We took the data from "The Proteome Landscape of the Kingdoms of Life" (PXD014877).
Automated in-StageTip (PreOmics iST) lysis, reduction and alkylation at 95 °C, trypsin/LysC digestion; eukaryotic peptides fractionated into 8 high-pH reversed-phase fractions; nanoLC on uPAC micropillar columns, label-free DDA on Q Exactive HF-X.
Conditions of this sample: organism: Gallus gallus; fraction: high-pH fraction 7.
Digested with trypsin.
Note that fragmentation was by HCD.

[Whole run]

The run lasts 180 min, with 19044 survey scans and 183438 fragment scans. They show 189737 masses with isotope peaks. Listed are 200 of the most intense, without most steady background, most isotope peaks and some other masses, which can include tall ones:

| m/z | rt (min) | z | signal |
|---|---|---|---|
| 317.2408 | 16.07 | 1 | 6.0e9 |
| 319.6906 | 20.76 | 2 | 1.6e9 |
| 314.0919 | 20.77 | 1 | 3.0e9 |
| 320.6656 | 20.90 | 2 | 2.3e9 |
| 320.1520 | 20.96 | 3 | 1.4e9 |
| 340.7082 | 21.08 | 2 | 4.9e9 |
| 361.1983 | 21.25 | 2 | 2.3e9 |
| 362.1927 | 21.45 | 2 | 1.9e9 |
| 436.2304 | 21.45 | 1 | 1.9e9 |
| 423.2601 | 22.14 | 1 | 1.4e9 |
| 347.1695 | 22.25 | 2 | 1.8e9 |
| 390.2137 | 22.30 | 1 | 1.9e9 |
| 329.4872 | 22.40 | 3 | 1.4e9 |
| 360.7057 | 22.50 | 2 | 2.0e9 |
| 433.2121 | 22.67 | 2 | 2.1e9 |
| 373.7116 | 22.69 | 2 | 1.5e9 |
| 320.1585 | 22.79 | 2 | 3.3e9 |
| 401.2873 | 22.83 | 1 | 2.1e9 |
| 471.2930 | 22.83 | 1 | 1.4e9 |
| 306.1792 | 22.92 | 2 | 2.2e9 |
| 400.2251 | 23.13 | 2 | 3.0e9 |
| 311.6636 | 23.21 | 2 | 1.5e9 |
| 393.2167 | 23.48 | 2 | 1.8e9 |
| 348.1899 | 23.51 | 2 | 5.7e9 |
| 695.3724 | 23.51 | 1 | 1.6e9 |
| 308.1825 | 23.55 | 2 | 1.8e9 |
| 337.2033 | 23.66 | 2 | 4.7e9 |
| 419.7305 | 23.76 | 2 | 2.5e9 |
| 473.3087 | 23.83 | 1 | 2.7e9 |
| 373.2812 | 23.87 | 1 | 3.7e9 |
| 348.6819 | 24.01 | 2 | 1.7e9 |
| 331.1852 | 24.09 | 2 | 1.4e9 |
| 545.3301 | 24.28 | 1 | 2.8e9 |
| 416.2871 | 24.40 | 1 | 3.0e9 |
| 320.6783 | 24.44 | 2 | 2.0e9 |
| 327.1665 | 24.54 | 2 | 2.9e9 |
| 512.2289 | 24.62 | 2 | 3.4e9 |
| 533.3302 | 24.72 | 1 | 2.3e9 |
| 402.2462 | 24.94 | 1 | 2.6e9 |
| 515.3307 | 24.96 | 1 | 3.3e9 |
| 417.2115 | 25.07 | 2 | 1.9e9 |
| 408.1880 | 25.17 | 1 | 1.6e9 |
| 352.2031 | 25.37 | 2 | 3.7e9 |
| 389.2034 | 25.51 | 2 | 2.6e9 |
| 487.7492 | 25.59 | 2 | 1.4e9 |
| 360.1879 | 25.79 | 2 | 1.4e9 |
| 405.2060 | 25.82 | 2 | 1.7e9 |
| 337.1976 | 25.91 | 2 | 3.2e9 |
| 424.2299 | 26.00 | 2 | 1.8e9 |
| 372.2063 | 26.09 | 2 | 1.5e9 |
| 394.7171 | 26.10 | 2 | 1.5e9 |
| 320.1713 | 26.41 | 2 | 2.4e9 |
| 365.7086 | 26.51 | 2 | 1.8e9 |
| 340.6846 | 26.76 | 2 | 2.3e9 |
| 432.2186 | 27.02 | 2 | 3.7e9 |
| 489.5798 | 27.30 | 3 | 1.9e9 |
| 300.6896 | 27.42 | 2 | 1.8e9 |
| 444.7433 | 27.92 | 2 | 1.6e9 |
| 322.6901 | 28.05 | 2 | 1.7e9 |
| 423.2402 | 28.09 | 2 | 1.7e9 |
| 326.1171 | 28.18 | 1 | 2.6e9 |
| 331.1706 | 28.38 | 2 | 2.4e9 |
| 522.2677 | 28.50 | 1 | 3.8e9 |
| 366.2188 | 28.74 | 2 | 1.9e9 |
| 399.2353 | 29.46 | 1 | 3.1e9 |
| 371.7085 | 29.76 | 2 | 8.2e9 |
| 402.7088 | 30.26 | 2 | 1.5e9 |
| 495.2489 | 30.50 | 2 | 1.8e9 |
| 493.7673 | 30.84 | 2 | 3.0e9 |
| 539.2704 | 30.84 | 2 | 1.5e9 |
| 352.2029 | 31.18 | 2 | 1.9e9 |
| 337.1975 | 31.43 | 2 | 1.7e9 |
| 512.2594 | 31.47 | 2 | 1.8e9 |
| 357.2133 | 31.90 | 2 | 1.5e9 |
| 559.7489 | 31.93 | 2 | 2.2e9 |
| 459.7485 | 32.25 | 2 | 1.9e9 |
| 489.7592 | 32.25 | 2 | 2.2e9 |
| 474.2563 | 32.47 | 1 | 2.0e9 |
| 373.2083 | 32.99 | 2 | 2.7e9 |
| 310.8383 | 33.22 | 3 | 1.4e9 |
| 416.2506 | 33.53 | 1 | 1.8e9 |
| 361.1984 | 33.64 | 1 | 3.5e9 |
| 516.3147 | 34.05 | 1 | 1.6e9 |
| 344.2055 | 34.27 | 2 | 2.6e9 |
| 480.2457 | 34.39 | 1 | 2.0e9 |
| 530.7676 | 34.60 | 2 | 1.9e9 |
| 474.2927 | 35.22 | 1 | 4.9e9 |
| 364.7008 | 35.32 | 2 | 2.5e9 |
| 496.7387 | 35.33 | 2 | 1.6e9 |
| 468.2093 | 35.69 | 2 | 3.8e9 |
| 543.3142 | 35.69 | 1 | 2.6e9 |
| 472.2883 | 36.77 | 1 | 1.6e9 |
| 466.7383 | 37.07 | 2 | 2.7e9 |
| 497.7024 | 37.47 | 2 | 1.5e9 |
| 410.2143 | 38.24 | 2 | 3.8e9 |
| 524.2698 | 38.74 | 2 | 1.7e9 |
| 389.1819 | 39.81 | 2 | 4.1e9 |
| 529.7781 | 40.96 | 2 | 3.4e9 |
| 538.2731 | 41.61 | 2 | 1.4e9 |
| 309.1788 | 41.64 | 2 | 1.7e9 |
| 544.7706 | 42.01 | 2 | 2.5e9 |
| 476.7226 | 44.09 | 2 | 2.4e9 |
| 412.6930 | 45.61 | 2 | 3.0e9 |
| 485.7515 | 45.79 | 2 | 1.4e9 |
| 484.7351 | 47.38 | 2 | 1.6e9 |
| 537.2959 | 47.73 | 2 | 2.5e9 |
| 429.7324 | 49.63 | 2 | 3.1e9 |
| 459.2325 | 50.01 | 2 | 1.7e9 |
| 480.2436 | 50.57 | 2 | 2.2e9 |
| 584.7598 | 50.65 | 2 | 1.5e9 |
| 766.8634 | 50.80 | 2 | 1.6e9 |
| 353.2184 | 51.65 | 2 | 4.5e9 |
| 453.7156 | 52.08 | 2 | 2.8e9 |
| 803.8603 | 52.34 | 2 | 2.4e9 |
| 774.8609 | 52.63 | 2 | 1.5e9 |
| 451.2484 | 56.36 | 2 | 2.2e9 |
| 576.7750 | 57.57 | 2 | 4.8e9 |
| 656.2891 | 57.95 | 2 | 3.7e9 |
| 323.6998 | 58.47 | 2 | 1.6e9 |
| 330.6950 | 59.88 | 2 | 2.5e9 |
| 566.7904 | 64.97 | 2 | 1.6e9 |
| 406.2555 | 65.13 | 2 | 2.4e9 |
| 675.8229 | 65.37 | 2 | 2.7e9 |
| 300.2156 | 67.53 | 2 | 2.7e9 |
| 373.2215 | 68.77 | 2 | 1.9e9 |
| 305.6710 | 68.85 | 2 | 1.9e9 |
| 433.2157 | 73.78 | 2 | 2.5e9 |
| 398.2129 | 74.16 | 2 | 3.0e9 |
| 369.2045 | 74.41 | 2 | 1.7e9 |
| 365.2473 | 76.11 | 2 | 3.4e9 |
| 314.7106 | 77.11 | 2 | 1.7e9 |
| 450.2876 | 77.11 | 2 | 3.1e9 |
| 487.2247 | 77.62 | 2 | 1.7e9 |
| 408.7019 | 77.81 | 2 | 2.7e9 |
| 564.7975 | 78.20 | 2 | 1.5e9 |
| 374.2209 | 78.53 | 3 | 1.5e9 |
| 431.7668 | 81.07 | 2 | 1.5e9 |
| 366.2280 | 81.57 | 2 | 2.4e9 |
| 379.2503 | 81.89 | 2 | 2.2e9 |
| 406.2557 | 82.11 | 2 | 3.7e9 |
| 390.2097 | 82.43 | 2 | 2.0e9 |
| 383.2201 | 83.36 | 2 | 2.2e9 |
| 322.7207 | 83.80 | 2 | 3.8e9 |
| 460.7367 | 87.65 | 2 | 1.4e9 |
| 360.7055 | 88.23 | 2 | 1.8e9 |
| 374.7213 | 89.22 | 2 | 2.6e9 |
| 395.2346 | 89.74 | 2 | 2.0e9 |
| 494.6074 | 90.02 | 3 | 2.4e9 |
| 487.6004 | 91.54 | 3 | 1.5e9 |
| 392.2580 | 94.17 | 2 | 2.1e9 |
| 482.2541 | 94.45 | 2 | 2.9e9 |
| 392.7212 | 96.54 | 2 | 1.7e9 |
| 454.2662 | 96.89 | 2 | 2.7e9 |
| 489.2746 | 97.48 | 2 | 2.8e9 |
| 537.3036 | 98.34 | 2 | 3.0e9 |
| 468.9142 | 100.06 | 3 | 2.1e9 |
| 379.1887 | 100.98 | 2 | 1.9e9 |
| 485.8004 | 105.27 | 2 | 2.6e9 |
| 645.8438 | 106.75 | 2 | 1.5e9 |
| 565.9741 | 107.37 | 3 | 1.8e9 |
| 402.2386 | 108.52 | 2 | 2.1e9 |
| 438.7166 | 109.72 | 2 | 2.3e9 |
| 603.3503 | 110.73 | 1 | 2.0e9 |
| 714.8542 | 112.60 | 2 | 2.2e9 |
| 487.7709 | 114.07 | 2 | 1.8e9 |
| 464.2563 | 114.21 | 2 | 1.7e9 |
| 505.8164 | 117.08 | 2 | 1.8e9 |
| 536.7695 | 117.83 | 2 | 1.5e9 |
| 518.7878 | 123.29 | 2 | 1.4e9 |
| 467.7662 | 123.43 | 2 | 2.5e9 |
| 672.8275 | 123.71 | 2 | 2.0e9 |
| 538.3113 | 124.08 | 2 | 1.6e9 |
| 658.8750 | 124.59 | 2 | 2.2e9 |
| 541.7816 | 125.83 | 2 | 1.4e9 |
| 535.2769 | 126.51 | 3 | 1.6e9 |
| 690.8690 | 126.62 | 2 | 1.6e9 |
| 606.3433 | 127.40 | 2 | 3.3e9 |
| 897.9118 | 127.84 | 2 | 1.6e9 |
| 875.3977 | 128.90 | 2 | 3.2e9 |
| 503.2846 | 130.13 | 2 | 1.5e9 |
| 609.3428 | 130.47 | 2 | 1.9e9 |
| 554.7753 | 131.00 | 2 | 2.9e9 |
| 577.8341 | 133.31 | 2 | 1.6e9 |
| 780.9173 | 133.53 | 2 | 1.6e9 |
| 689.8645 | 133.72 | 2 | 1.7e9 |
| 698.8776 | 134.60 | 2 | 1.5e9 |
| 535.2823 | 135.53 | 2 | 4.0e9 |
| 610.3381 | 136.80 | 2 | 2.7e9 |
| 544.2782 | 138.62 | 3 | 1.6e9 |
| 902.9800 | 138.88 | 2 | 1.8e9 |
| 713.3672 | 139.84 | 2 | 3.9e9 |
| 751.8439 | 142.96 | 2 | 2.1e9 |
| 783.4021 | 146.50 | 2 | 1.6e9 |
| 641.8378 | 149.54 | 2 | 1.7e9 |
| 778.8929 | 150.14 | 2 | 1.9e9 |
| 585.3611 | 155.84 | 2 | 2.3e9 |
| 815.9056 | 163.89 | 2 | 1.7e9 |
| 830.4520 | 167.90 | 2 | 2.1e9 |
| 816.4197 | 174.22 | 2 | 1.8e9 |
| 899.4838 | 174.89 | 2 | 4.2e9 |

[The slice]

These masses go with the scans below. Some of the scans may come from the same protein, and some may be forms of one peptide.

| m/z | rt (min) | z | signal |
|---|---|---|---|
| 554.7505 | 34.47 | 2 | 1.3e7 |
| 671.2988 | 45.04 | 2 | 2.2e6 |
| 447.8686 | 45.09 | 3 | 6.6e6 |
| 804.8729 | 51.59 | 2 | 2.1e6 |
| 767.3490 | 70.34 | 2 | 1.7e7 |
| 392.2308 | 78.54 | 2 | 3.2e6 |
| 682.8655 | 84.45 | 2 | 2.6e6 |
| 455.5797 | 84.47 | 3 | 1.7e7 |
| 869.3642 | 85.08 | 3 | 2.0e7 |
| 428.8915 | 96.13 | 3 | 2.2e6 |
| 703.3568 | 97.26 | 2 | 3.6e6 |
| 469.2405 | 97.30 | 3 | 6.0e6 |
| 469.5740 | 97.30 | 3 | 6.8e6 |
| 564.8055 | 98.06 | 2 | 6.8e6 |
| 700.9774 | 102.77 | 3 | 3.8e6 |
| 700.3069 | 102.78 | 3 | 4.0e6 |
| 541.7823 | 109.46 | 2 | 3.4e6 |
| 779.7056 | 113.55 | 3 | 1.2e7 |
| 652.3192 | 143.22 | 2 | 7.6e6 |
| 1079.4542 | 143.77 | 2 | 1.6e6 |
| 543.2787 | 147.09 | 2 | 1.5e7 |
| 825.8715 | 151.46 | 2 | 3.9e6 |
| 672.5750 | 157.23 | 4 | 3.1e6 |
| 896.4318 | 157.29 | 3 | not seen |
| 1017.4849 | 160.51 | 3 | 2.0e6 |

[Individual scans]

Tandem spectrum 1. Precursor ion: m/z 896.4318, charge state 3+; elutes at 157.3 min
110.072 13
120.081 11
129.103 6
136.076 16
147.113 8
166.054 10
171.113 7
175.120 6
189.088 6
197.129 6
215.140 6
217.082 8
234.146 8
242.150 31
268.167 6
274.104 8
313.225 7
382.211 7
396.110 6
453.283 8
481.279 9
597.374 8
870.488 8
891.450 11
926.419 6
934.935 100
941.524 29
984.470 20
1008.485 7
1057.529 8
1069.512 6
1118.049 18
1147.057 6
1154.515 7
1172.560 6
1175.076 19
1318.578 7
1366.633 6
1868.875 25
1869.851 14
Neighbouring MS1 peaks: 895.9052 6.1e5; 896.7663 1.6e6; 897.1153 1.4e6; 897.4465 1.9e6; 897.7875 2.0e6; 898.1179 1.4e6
Proposed peptide: SEGITWHDIDYTDNVAC(+57.02)IHLISK
Match probability: 0.90
Competing matches: none close
Source protein: Myosin IXB (MYO9B, A0A8V1AFP8)
Fragment matches: 110.072 is Imm-H, 129.103 is y1-H2O, 136.076 is Imm-Y, 147.113 is y1, 189.088 is a2, 217.082 is b2, 234.146 is y2, 274.104 is b3, 597.374 is y5, 870.488 is y7, 941.524 is y8, 1154.515 is b10

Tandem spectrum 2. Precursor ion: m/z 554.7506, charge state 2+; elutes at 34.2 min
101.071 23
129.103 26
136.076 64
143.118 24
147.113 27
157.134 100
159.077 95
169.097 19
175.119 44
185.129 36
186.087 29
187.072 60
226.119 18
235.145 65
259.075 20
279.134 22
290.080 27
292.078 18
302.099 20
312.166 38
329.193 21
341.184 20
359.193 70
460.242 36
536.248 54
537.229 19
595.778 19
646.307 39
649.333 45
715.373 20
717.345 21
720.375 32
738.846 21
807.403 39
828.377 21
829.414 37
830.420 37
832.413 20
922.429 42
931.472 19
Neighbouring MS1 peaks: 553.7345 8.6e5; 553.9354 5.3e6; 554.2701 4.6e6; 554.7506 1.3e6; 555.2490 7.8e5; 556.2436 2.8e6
Proposed peptide: DADSAIC(+57.02)QTK
Match probability: 0.99
Competing matches: none close
Source protein: Myosin IXB (MYO9B, A0A8V1AFP8)
Fragment matches: 101.071 is Imm-Q, 129.103 is y1-H2O, 147.113 is y1, 159.077 is a2, 187.072 is b2, 302.099 is b3, 359.193 is y3-NH3, 536.248 is y4, 649.333 is y5, 720.375 is y6, 807.403 is y7, 922.429 is y8

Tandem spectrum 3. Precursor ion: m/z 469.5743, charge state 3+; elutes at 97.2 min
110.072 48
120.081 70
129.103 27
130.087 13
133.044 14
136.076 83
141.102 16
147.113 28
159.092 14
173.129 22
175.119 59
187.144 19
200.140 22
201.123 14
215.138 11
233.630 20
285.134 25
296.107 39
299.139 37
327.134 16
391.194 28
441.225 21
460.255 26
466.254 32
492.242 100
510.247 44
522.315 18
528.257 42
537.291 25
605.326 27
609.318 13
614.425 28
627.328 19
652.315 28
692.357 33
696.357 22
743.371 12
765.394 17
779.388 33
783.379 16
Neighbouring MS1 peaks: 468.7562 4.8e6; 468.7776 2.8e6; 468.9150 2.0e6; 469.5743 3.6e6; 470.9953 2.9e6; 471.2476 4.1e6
Proposed peptide: HFGVSVSSLTSER at M+1
Match probability: 0.99
Competing matches: none close
Source protein: Myosin IXB (MYO9B, A0A8V1AFP8)
Fragment matches: 110.072 is Imm-H, 120.081 is Imm-F, 173.129 is SL-CO internal, 175.119 is y1, 187.144 is LT-CO internal, 201.123 is SL internal, 215.138 is LT internal, 285.134 is b2, 391.194 is y3, 441.225 is b4, 492.242 is y4, 510.247 is b5-H2O, 528.257 is b5, 605.326 is y5, 609.318 is b6-H2O, 627.328 is b6, 692.357 is y6, 779.388 is y7, 783.379 is b8-H2O

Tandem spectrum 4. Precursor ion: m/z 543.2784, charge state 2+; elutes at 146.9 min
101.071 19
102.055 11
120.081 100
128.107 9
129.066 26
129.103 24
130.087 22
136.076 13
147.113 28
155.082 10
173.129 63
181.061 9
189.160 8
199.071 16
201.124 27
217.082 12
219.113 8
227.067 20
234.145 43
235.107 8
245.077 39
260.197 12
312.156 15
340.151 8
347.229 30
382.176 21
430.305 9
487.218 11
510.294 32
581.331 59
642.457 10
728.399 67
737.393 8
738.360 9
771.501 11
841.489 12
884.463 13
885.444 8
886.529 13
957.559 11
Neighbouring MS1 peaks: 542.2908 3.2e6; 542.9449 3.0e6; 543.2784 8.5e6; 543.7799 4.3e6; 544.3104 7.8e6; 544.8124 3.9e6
Proposed peptide: EDIFAYLSK
Match probability: 0.99
Competing matches: none close
Source protein: Myosin IXB (MYO9B, A0A8V1AFP8)
Fragment matches: 102.055 is a1, 120.081 is Imm-F, 129.103 is y1-H2O, 130.087 is y1-NH3, 136.076 is Imm-Y, 147.113 is y1, 173.129 is LS-CO internal, 201.124 is LS internal, 217.082 is a2, 219.113 is FA internal, 227.067 is b2-H2O, 234.145 is y2, 235.107 is AY internal, 245.077 is b2, 340.151 is b3-H2O, 347.229 is y3, 382.176 is FAY internal, 487.218 is b4-H2O, 510.294 is y4, 581.331 is y5, 728.399 is y6, 841.489 is y7

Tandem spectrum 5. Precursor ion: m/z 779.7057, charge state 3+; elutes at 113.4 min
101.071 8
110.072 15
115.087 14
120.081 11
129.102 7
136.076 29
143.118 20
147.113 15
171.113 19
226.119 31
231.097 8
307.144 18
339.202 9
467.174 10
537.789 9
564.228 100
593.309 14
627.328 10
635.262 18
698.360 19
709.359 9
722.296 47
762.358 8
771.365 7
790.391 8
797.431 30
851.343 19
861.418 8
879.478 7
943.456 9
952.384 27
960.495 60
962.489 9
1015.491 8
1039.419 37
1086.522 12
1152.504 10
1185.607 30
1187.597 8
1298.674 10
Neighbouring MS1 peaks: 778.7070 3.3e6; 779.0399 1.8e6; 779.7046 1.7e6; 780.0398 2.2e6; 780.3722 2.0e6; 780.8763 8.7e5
Proposed peptide: VAYNLHVYPQLSTESAPC(+57.02)C(+57.02)K
Match probability: 0.99
Competing matches: none close
Source protein: Myosin IXB (MYO9B, A0A8V1AFP8)
Fragment matches: 101.071 is Imm-Q, 110.072 is Imm-H, 129.102 is y1-H2O, 136.076 is Imm-Y, 143.118 is a2, 147.113 is y1, 171.113 is b2, 226.119 is PQ internal, 231.097 is TE internal, 307.144 is y2, 339.202 is PQL internal, 467.174 is y3, 564.228 is y4, 593.309 is b10 2+, 635.262 is y5, 698.360 is b6, 722.296 is y6, 797.431 is b7, 851.343 is y7, 952.384 is y8, 960.495 is b8, 1039.419 is y9, 1152.504 is y10, 1185.607 is b10

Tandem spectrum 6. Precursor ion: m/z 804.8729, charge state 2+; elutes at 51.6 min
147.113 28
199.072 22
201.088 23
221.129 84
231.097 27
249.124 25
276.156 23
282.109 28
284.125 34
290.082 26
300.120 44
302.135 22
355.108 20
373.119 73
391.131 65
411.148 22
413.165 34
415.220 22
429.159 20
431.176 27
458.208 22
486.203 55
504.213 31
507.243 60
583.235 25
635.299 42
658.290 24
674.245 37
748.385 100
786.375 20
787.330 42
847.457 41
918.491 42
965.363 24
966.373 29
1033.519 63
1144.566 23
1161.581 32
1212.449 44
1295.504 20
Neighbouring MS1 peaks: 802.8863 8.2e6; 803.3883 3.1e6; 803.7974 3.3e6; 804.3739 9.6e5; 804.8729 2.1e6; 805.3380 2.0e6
Proposed peptide: ESTEQDAVLQGSSEK at M+1
Match probability: 0.99
Competing matches: none close
Source protein: Myosin IXB (MYO9B, A0A8V1AFP8)
Fragment matches: 147.113 is y1, 199.072 is b2-H2O, 276.156 is y2, 300.120 is b3-H2O, 429.159 is b4-H2O, 507.243 is y5, 635.299 is y6, 748.385 is y7, 847.457 is y8, 918.491 is y9, 1033.519 is y10, 1161.581 is y11

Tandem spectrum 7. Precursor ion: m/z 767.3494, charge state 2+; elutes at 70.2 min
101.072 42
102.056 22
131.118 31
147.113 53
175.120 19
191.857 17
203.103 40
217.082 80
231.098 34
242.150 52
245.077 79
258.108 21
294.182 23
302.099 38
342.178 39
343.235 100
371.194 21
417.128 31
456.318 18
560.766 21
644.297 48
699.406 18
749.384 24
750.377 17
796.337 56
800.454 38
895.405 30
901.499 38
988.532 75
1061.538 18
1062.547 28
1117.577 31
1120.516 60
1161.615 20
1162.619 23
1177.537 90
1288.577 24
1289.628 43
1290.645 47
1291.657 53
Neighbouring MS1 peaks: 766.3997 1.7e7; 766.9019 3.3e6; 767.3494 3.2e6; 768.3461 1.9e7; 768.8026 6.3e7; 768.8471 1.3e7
Proposed peptide: DEGDESTTDQLPVK
Match probability: 0.99
Competing matches: none close
Source protein: Myosin IXB (MYO9B, A0A8V1AFP8)
Fragment matches: 101.072 is Imm-Q, 102.056 is Imm-E, 147.113 is y1, 203.103 is TT internal, 217.082 is a2, 242.150 is QL internal, 245.077 is b2, 302.099 is b3, 343.235 is y3, 417.128 is b4, 456.318 is y4, 699.406 is y6, 800.454 is y7, 901.499 is y8, 988.532 is y9, 1117.577 is y10, 1289.628 is y12

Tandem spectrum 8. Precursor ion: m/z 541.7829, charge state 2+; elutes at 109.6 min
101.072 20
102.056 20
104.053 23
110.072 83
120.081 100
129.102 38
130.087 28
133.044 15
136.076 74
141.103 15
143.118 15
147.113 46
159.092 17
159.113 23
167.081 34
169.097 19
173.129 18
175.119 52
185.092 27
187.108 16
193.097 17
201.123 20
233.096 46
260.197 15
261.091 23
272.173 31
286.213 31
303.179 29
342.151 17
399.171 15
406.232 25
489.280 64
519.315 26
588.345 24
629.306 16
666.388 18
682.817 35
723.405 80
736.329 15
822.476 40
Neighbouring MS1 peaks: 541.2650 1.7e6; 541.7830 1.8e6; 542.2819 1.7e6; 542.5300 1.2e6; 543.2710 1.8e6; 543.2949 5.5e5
Proposed peptide: EMVGFLSATK
Match probability: 0.99
Competing matches: none close
Source protein: Myosin IXB (MYO9B, A0A8V1AFP8)
Fragment matches: 102.056 is a1, 104.053 is Imm-M, 120.081 is Imm-F, 129.102 is y1-H2O, 130.087 is y1-NH3, 147.113 is y1, 233.096 is a2, 261.091 is b2, 342.151 is b3-H2O, 399.171 is b4-H2O, 406.232 is y4, 519.315 is y5, 666.388 is y6, 723.405 is y7, 822.476 is y8

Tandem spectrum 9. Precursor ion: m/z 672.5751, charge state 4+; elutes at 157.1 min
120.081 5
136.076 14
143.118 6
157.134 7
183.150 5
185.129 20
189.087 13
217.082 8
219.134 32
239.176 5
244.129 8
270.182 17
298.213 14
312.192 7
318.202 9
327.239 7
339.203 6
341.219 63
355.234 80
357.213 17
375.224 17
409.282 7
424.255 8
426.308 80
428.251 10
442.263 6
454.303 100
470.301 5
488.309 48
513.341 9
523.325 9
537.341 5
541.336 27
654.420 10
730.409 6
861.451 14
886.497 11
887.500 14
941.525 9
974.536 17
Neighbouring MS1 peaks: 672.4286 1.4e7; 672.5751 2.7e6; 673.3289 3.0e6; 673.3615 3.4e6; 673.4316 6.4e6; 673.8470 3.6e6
Proposed peptide: SEGITWHDIDYTDNVAC(+57.02)IHLISK
Match probability: 0.60
Competing matches: none close
Source protein: Myosin IXB (MYO9B, A0A8V1AFP8), if the peptide is right
Fragment matches: 136.076 is Imm-Y, 189.087 is a2, 217.082 is b2, 941.525 is y8

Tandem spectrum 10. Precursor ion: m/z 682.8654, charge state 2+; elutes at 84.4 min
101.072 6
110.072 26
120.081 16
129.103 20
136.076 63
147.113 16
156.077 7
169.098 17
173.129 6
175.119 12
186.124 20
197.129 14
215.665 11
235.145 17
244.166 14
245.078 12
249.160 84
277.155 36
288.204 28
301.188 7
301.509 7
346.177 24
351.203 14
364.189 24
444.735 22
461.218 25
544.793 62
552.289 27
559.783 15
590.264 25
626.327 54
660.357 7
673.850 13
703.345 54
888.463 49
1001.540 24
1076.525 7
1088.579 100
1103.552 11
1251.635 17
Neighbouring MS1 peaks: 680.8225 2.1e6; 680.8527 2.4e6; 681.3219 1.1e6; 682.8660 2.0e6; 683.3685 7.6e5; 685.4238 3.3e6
Proposed peptide: IYSLK(+57.02)IEC(+57.02)GPK
Match probability: 0.90
Competing matches: none close
Source protein: Ubiquitin-conjugating enzyme E2 variant 1 (UBE2V1, Q90879)
Fragment matches: 129.103 is y1-H2O, 136.076 is Imm-Y, 147.113 is y1, 244.166 is y2, 249.160 is a2, 277.155 is b2, 301.188 is y3, 346.177 is b3-H2O, 364.189 is b3, 444.735 is y7 2+, 461.218 is y4, 544.793 is y9 2+, 552.289 is b9-H2O 2+, 590.264 is y5, 626.327 is y10 2+, 703.345 is y6, 888.463 is y7, 1001.540 is y8, 1088.579 is y9, 1103.552 is b9-H2O, 1251.635 is y10

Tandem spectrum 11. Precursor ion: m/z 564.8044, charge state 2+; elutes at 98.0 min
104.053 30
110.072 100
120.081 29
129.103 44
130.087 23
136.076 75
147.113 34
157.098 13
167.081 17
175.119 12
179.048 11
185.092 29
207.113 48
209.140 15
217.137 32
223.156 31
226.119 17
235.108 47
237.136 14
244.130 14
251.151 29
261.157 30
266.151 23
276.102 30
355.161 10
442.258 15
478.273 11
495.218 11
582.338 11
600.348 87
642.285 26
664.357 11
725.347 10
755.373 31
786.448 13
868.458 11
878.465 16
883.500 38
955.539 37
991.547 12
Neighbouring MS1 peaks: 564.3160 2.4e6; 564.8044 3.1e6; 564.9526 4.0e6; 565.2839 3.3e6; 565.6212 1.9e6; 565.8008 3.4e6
Proposed peptide: HLDEFLLNK
Match probability: 0.99
Competing matches: none close
Source protein: Myosin IXB (MYO9B, A0A8V1AFP8)
Fragment matches: 110.072 is Imm-H, 120.081 is Imm-F, 129.103 is y1-H2O, 130.087 is y1-NH3, 147.113 is y1, 223.156 is a2, 244.130 is y2-NH3, 251.151 is b2, 261.157 is y2, 495.218 is b4, 642.285 is b5, 755.373 is b6, 868.458 is b7, 878.465 is y7, 991.547 is y8

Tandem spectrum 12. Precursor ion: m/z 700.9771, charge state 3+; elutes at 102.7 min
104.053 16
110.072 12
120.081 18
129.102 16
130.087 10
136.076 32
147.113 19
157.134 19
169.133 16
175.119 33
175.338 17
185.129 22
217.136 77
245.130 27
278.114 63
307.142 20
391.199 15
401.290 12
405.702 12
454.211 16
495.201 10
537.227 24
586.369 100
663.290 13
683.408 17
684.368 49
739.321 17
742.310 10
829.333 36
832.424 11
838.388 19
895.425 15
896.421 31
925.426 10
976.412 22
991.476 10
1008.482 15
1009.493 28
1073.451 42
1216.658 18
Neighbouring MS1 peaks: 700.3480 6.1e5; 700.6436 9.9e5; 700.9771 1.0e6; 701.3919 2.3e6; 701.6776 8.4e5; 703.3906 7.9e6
Proposed peptide: MIENHNVSTPFSC(+57.02)QFC(+57.02)K at M+2
Match probability: 0.99
Competing matches: none close
Source protein: Zinc finger E-box-binding homeobox 2 (Sip1, A0A0U4VU53)
Fragment matches: 104.053 is Imm-M, 110.072 is Imm-H, 120.081 is Imm-F, 129.102 is y1-H2O, 130.087 is y1-NH3, 147.113 is y1, 217.136 is a2, 245.130 is b2, 307.142 is y2, 454.211 is y3, 537.227 is y8 2+, 739.321 is b6, 742.310 is y5, 829.333 is y6, 838.388 is b7, 925.426 is b8, 976.412 is y7, 1073.451 is y8

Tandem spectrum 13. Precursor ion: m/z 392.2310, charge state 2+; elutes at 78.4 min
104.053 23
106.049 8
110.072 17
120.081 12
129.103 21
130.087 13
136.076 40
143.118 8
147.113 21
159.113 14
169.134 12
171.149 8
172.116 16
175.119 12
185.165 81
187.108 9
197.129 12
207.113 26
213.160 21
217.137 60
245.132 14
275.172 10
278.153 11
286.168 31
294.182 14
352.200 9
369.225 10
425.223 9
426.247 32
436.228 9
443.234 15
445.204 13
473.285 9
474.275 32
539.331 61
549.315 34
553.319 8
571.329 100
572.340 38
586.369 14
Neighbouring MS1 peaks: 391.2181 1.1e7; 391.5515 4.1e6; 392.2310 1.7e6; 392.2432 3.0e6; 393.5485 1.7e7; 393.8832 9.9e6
Proposed peptide: MIIGPPR
Match probability: 0.85
Competing matches: MLLGPPR, 0.05
The sequence fits with Ile and with Leu.
Source protein: Ubiquitin-conjugating enzyme E2 variant 1 (UBE2V1, Q90879) (or a close relative)
Fragment matches for the first candidate: 104.053 is Imm-M, 175.119 is y1, 217.137 is a2, 245.132 is b2, 352.200 is y3-NH3, 369.225 is y3, 426.247 is y4, 539.331 is y5

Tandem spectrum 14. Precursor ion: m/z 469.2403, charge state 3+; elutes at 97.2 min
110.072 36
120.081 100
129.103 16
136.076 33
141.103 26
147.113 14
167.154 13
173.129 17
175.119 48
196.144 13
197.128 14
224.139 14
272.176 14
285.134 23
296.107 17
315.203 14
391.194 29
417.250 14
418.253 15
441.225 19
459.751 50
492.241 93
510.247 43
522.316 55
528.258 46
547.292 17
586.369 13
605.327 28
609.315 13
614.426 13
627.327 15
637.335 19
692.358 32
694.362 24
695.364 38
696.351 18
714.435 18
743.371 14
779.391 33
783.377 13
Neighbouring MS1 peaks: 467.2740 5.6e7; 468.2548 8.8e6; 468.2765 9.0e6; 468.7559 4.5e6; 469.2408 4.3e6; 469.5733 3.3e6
Proposed peptide: HFGVSVSSLTSER
Match probability: 0.99
Competing matches: none close
Source protein: Myosin IXB (MYO9B, A0A8V1AFP8)
Fragment matches: 110.072 is Imm-H, 120.081 is Imm-F, 175.119 is y1, 285.134 is b2, 391.194 is y3, 441.225 is b4, 492.241 is y4, 510.247 is b5-H2O, 528.258 is b5, 605.327 is y5, 609.315 is b6-H2O, 627.327 is b6, 692.358 is y6, 696.351 is b7-H2O, 779.391 is y7, 783.377 is b8-H2O

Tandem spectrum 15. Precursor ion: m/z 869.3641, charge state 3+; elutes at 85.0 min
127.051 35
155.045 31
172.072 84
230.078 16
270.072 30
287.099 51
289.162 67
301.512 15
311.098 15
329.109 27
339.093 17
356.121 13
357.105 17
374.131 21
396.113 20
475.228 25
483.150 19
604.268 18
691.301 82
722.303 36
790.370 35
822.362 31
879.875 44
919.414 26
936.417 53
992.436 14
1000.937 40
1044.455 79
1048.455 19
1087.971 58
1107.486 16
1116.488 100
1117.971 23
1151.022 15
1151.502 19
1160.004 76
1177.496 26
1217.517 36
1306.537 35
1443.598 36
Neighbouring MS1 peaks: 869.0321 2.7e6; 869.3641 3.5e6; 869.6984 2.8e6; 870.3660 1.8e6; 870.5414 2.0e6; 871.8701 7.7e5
Proposed peptide: GNDSGSSELDSLHEEEEVSEADNR at M+1
Match probability: 0.99
Competing matches: none close
Source protein: Myosin IXB (MYO9B, A0A8V1AFP8)
Fragment matches: 155.045 is b2-NH3, 172.072 is b2, 230.078 is ND internal, 270.072 is b3-NH3, 287.099 is b3, 289.162 is y2, 356.121 is b4-H2O, 357.105 is b4-NH3, 374.131 is b4, 475.228 is y4, 604.268 is y5, 691.301 is y6, 722.303 is y12 2+, 790.370 is y7, 822.362 is y14 2+, 879.875 is y15 2+, 919.414 is y8, 936.417 is y16 2+, 1000.937 is y17 2+, 1044.455 is y18 2+, 1048.455 is y9, 1087.971 is y19 2+, 1107.486 is y20-H2O 2+, 1116.488 is y20 2+, 1160.004 is y21 2+, 1177.496 is y10, 1217.517 is y22 2+, 1306.537 is y11, 1443.598 is y12

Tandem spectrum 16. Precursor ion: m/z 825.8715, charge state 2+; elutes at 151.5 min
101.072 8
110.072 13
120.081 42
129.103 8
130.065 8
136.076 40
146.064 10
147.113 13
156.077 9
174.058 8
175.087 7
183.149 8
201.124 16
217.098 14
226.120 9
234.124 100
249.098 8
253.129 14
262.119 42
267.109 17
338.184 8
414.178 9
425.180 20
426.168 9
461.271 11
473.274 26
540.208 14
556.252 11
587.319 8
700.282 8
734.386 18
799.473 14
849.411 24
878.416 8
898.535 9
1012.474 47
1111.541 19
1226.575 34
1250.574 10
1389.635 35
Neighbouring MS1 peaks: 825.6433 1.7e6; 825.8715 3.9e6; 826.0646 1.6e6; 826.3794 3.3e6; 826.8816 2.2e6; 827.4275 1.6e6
Proposed peptide: NFYDVYDSWNSIK
Match probability: 0.99
Competing matches: none close
Source protein: Alpha-galactosidase (GLA, A0A8V0YVV2)
Fragment matches: 120.081 is Imm-F, 129.103 is y1-H2O, 136.076 is Imm-Y, 147.113 is y1, 201.124 is SI internal, 234.124 is a2, 262.119 is b2, 425.180 is b3, 426.168 is FYD internal, 461.271 is y4, 540.208 is b4, 734.386 is y6, 849.411 is y7, 1012.474 is y8, 1111.541 is y9, 1226.575 is y10, 1389.635 is y11

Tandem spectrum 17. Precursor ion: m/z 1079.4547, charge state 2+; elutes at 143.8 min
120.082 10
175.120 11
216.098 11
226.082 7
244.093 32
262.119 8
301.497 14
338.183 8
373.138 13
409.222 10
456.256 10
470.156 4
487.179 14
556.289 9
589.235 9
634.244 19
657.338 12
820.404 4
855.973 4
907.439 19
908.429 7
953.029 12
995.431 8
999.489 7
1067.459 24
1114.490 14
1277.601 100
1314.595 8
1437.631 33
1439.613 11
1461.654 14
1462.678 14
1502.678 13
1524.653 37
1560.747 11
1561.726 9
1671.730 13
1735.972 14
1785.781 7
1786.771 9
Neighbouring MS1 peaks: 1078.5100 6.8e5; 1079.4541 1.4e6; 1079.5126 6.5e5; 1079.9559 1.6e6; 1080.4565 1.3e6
Proposed peptide: NEENFSC(+57.02)PLC(+57.02)SYTFAYR
Match probability: 0.99
Competing matches: none close
Source protein: Zinc finger E-box-binding homeobox 2 (Sip1, A0A0U4VU53)
Fragment matches: 120.082 is Imm-F, 175.120 is y1, 216.098 is a2, 226.082 is b2-H2O, 244.093 is b2, 262.119 is NF internal, 338.183 is y2, 373.138 is b3, 409.222 is y3, 470.156 is b4-NH3, 487.179 is b4, 556.289 is y4, 634.244 is b5, 657.338 is y5, 820.404 is y6, 907.439 is y7, 1067.459 is y8, 1277.601 is y10, 1437.631 is y11, 1524.653 is y12, 1671.730 is y13, 1785.781 is y14, 1786.771 is y14 iso1

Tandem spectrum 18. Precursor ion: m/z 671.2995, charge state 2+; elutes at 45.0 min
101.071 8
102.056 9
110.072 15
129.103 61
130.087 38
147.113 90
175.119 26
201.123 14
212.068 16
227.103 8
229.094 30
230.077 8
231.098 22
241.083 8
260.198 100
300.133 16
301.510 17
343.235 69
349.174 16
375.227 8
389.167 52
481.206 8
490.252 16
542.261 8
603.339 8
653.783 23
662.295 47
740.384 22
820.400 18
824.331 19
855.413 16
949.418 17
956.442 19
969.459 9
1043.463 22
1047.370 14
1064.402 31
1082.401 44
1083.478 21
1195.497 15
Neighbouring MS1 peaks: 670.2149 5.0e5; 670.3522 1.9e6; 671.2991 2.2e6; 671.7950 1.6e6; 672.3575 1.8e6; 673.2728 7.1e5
Proposed peptide: EENNDHLDDLK
Match probability: 0.99
Competing matches: none close
Source protein: Ubiquitin carboxyl-terminal hydrolase 8 (USP8, A0A8V0Z7V4)
Fragment matches: 102.056 is a1, 110.072 is Imm-H, 129.103 is y1-H2O, 130.087 is y1-NH3, 147.113 is y1, 229.094 is NN internal, 230.077 is ND internal, 231.098 is a2, 241.083 is b2-H2O, 260.198 is y2, 375.227 is y3, 481.206 is DHLD internal, 490.252 is y4, 542.261 is y9 2+, 603.339 is y5, 662.295 is precursor-H2O 2+, 740.384 is y6, 855.413 is y7, 969.459 is y8, 1064.402 is b9-H2O, 1082.401 is b9, 1195.497 is b10

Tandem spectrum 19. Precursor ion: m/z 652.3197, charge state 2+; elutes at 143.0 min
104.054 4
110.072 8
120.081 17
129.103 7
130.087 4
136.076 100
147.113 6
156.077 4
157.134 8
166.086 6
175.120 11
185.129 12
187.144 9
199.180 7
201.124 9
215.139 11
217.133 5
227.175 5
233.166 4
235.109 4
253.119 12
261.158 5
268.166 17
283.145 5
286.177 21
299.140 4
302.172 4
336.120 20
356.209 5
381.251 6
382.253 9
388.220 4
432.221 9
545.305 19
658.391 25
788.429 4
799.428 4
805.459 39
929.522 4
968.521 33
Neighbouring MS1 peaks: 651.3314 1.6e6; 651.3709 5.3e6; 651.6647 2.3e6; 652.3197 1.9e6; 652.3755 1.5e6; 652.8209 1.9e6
Proposed peptide: DGYYFLLQER
Match probability: 0.99
Competing matches: none close
Source protein: Myosin IXB (MYO9B, A0A8V1AFP8)
Fragment matches: 120.081 is Imm-F, 136.076 is Imm-Y, 175.120 is y1, 199.180 is LL-CO internal, 227.175 is LL internal, 233.166 is FL-CO internal, 261.158 is FL internal, 336.120 is b3, 432.221 is y3, 545.305 is y4, 658.391 is y5, 788.429 is y6-NH3, 805.459 is y6, 968.521 is y7

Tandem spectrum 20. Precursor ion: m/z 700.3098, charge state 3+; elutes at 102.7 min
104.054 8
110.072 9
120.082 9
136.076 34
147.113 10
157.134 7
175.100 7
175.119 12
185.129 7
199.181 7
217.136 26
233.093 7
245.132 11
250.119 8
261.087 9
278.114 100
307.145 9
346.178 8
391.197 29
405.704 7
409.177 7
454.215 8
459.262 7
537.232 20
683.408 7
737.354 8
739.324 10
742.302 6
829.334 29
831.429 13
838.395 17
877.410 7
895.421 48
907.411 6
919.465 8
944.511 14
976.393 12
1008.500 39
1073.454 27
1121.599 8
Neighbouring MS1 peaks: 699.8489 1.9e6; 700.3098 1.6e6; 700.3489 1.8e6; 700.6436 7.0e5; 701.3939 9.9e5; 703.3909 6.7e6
Proposed peptide: MIENHNVSTPFSC(+57.02)QFC(+57.02)K
Match probability: 0.99
Competing matches: none close
Source protein: Zinc finger E-box-binding homeobox 2 (Sip1, A0A0U4VU53)
Fragment matches: 104.054 is Imm-M, 110.072 is Imm-H, 120.082 is Imm-F, 147.113 is y1, 217.136 is a2, 245.132 is b2, 307.145 is y2, 346.178 is a3, 454.215 is y3, 537.232 is y8 2+, 739.324 is b6, 742.302 is y5, 829.334 is y6, 838.395 is b7, 907.411 is b8-H2O, 976.393 is y7, 1073.454 is y8
Probable second peptide in the scan: YNILGTNTIM(+15.99)DK, 2+, precursor 699.85. Ions: 278.114 is b2, 391.197 is b3, 409.177 is y3, 737.354 is y6, 895.421 is y8, 1008.500 is y9

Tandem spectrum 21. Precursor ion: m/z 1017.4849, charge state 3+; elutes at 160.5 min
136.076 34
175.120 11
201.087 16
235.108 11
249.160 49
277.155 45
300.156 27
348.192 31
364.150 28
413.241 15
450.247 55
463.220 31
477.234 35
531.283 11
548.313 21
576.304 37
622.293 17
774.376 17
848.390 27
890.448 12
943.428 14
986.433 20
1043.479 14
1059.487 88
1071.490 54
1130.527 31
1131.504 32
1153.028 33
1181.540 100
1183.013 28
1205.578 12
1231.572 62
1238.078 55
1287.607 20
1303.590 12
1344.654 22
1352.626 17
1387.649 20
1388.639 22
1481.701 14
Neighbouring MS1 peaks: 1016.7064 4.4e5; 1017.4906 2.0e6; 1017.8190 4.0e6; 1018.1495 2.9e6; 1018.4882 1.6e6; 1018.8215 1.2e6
Proposed peptide: IYAEVLGYGLSGDAC(+57.02)HITAPNPEGDGAFR
Match probability: 0.99
Competing matches: none close
Source protein: 3-oxoacyl-[acyl-carrier-protein] synthase (OXSM, A0A8V0X629)
Fragment matches: 136.076 is Imm-Y, 175.120 is y1, 201.087 is AE internal, 235.108 is YA internal, 249.160 is a2, 277.155 is b2, 300.156 is AEV internal, 348.192 is b3, 364.150 is YAE internal, 413.241 is AEVL internal, 450.247 is y4, 463.220 is YAEV internal, 477.234 is b4, 548.313 is a5, 576.304 is b5, 622.293 is y6, 848.390 is y8, 986.433 is y19 2+, 1059.487 is y10, 1071.490 is y21 2+, 1130.527 is y11, 1153.028 is y22 2+, 1181.540 is y23 2+, 1231.572 is y12, 1238.078 is y24 2+, 1287.607 is y25 2+, 1344.654 is y13, 1387.649 is y27 2+, 1481.701 is y14

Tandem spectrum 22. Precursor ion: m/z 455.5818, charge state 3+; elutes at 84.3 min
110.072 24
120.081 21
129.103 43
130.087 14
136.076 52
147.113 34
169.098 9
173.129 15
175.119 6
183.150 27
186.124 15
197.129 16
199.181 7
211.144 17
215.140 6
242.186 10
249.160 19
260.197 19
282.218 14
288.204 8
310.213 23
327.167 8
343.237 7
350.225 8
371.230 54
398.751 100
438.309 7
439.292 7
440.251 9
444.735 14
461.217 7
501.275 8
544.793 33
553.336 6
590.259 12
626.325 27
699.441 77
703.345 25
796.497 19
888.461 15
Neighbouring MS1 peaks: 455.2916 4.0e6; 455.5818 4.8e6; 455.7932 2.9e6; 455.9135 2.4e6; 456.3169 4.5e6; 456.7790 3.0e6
Same neutral mass as scan 10, in a different charge state and at about the same time. Recurring here: scan 10's y1, y4, y5, y6, y7, y7 2+, y9 2+ and y10 2+.
Proposed peptide: IYSLK(+57.02)IEC(+57.02)GPK
Match probability: 0.90
Competing matches: none close
Source protein: Ubiquitin-conjugating enzyme E2 variant 1 (UBE2V1, Q90879)
Fragment matches: 129.103 is y1-H2O, 130.087 is y1-NH3, 136.076 is Imm-Y, 147.113 is y1, 249.160 is a2, 444.735 is y7 2+, 461.217 is y4, 501.275 is y8 2+, 544.793 is y9 2+, 590.259 is y5, 626.325 is y10 2+, 703.345 is y6, 888.461 is y7

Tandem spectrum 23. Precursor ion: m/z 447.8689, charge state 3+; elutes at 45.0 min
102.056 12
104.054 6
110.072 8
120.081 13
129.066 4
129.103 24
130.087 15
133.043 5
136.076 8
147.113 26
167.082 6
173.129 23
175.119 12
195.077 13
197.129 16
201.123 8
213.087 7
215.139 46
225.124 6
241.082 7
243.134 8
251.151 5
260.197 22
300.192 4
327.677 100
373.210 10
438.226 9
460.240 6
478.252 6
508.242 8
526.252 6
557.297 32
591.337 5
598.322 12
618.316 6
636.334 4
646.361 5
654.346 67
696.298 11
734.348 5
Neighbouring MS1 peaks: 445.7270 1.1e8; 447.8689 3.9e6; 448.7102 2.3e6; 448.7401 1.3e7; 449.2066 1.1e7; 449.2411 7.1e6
Proposed peptide: EENNDHLDDLK
Match probability: 0.60
Competing matches: none close
Source protein: Ubiquitin carboxyl-terminal hydrolase 8 (USP8, A0A8V0Z7V4), if the peptide is right
Fragment matches: 102.056 is a1, 110.072 is Imm-H, 129.103 is y1-H2O, 130.087 is y1-NH3, 147.113 is y1, 241.082 is b2-H2O, 260.197 is y2

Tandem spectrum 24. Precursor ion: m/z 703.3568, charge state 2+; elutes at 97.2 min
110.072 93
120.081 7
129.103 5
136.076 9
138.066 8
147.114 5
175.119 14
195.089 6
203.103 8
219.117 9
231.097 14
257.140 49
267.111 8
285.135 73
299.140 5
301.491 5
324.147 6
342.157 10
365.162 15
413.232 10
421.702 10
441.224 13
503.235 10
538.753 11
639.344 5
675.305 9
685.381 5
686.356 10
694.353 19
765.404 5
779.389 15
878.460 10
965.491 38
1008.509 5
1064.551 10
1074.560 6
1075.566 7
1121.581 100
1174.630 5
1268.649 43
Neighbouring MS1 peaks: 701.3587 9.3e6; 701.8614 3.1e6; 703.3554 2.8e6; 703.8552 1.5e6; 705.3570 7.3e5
The same neutral mass as scan 14, at another charge and at about the same time. Recurring here: scan 14's b2, b4, y1 and y7.
Proposed peptide: HFGVSVSSLTSER
Match probability: 0.99
Competing matches: none close
Source protein: Myosin IXB (MYO9B, A0A8V1AFP8)
Fragment matches: 110.072 is Imm-H, 120.081 is Imm-F, 175.119 is y1, 257.140 is a2, 285.135 is b2, 324.147 is b3-H2O, 342.157 is b3, 413.232 is a4, 441.224 is b4, 694.353 is precursor-H2O 2+, 779.389 is y7, 878.460 is y8, 965.491 is y9, 1064.551 is y10, 1121.581 is y11, 1268.649 is y12

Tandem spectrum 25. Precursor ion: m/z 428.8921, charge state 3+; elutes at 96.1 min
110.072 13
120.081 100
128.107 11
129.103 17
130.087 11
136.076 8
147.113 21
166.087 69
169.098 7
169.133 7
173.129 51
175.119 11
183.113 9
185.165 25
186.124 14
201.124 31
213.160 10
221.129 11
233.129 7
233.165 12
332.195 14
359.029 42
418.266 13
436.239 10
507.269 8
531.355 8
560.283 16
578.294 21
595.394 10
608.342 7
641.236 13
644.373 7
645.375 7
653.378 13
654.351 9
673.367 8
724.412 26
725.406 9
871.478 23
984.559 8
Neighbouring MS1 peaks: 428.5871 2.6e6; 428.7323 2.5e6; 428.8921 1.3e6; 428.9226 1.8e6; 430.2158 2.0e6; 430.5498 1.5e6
Proposed peptide: DMHEQIIASIK
Match probability: 0.90
Competing matches: none close
Source protein: Myosin IXB (MYO9B, A0A8V1AFP8)
Fragment matches: 110.072 is Imm-H, 129.103 is y1-H2O, 130.087 is y1-NH3, 147.113 is y1, 201.124 is y4-NH3 2+, 418.266 is y4, 531.355 is y5, 641.236 is b5

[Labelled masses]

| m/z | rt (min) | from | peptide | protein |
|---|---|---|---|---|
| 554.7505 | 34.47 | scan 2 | DADSAIC(+57.02)QTK | MYO9B |
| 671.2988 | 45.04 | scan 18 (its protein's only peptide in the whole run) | EENNDHLDDLK | USP8 (rests on one peptide) |
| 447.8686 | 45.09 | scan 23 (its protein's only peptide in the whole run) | EENNDHLDDLK (uncertain) | USP8, if the peptide is right (rests on one peptide) |
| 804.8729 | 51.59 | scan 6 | ESTEQDAVLQGSSEK at M+1 | MYO9B |
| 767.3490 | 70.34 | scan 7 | DEGDESTTDQLPVK | MYO9B |
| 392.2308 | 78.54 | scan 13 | MIIGPPR | UBE2V1 (or a close relative) |
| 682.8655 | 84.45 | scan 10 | IYSLK(+57.02)IEC(+57.02)GPK | UBE2V1 |
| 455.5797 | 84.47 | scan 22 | IYSLK(+57.02)IEC(+57.02)GPK | UBE2V1 |
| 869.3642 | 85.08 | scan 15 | GNDSGSSELDSLHEEEEVSEADNR at M+1 | MYO9B |
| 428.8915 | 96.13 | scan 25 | DMHEQIIASIK | MYO9B |
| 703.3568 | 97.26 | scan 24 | HFGVSVSSLTSER | MYO9B |
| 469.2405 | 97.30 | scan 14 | HFGVSVSSLTSER | MYO9B |
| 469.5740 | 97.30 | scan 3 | HFGVSVSSLTSER at M+1 | MYO9B |
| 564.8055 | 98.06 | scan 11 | HLDEFLLNK | MYO9B |
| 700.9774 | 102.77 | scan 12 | MIENHNVSTPFSC(+57.02)QFC(+57.02)K at M+2 | Sip1 |
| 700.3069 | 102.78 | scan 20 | MIENHNVSTPFSC(+57.02)QFC(+57.02)K | Sip1 |
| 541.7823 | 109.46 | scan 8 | EMVGFLSATK | MYO9B |
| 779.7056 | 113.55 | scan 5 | VAYNLHVYPQLSTESAPC(+57.02)C(+57.02)K | MYO9B |
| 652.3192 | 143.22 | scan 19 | DGYYFLLQER | MYO9B |
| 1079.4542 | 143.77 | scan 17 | NEENFSC(+57.02)PLC(+57.02)SYTFAYR | Sip1 |
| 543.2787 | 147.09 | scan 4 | EDIFAYLSK | MYO9B |
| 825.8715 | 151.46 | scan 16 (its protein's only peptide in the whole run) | NFYDVYDSWNSIK | GLA (rests on one peptide) |
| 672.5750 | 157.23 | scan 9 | SEGITWHDIDYTDNVAC(+57.02)IHLISK (uncertain) | MYO9B, if the peptide is right |
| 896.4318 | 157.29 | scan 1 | SEGITWHDIDYTDNVAC(+57.02)IHLISK | MYO9B |
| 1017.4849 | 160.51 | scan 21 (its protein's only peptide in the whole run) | IYAEVLGYGLSGDAC(+57.02)HITAPNPEGDGAFR | OXSM (rests on one peptide) |

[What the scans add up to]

- Scans 1, 2, 3, 4, 5, 6, 7, 8, 11, 14, 15, 19, 24 and 25: 12 peptides of Myosin IXB (MYO9B, A0A8V1AFP8). These scans cover residues 5-34, 102-111, 388-397, 561-583, 766-776, 939-947, 1098-1111, 1209-1223, 1558-1566, 1742-1754 and 1985-2008 of its 2069 residues. Scan 9 may belong here too.
- Scans 10, 13 and 22: 2 peptides of Ubiquitin-conjugating enzyme E2 variant 1 (UBE2V1, Q90879). These scans cover residues 49-55 and 62-72 of its 145 residues. 1 of the peptides could also come from a close relative.
- Scans 12, 17 and 20: 2 peptides of Zinc finger E-box-binding homeobox 2 (Sip1, A0A0U4VU53). These scans cover residues 237-253 and 571-587 of its 1214 residues.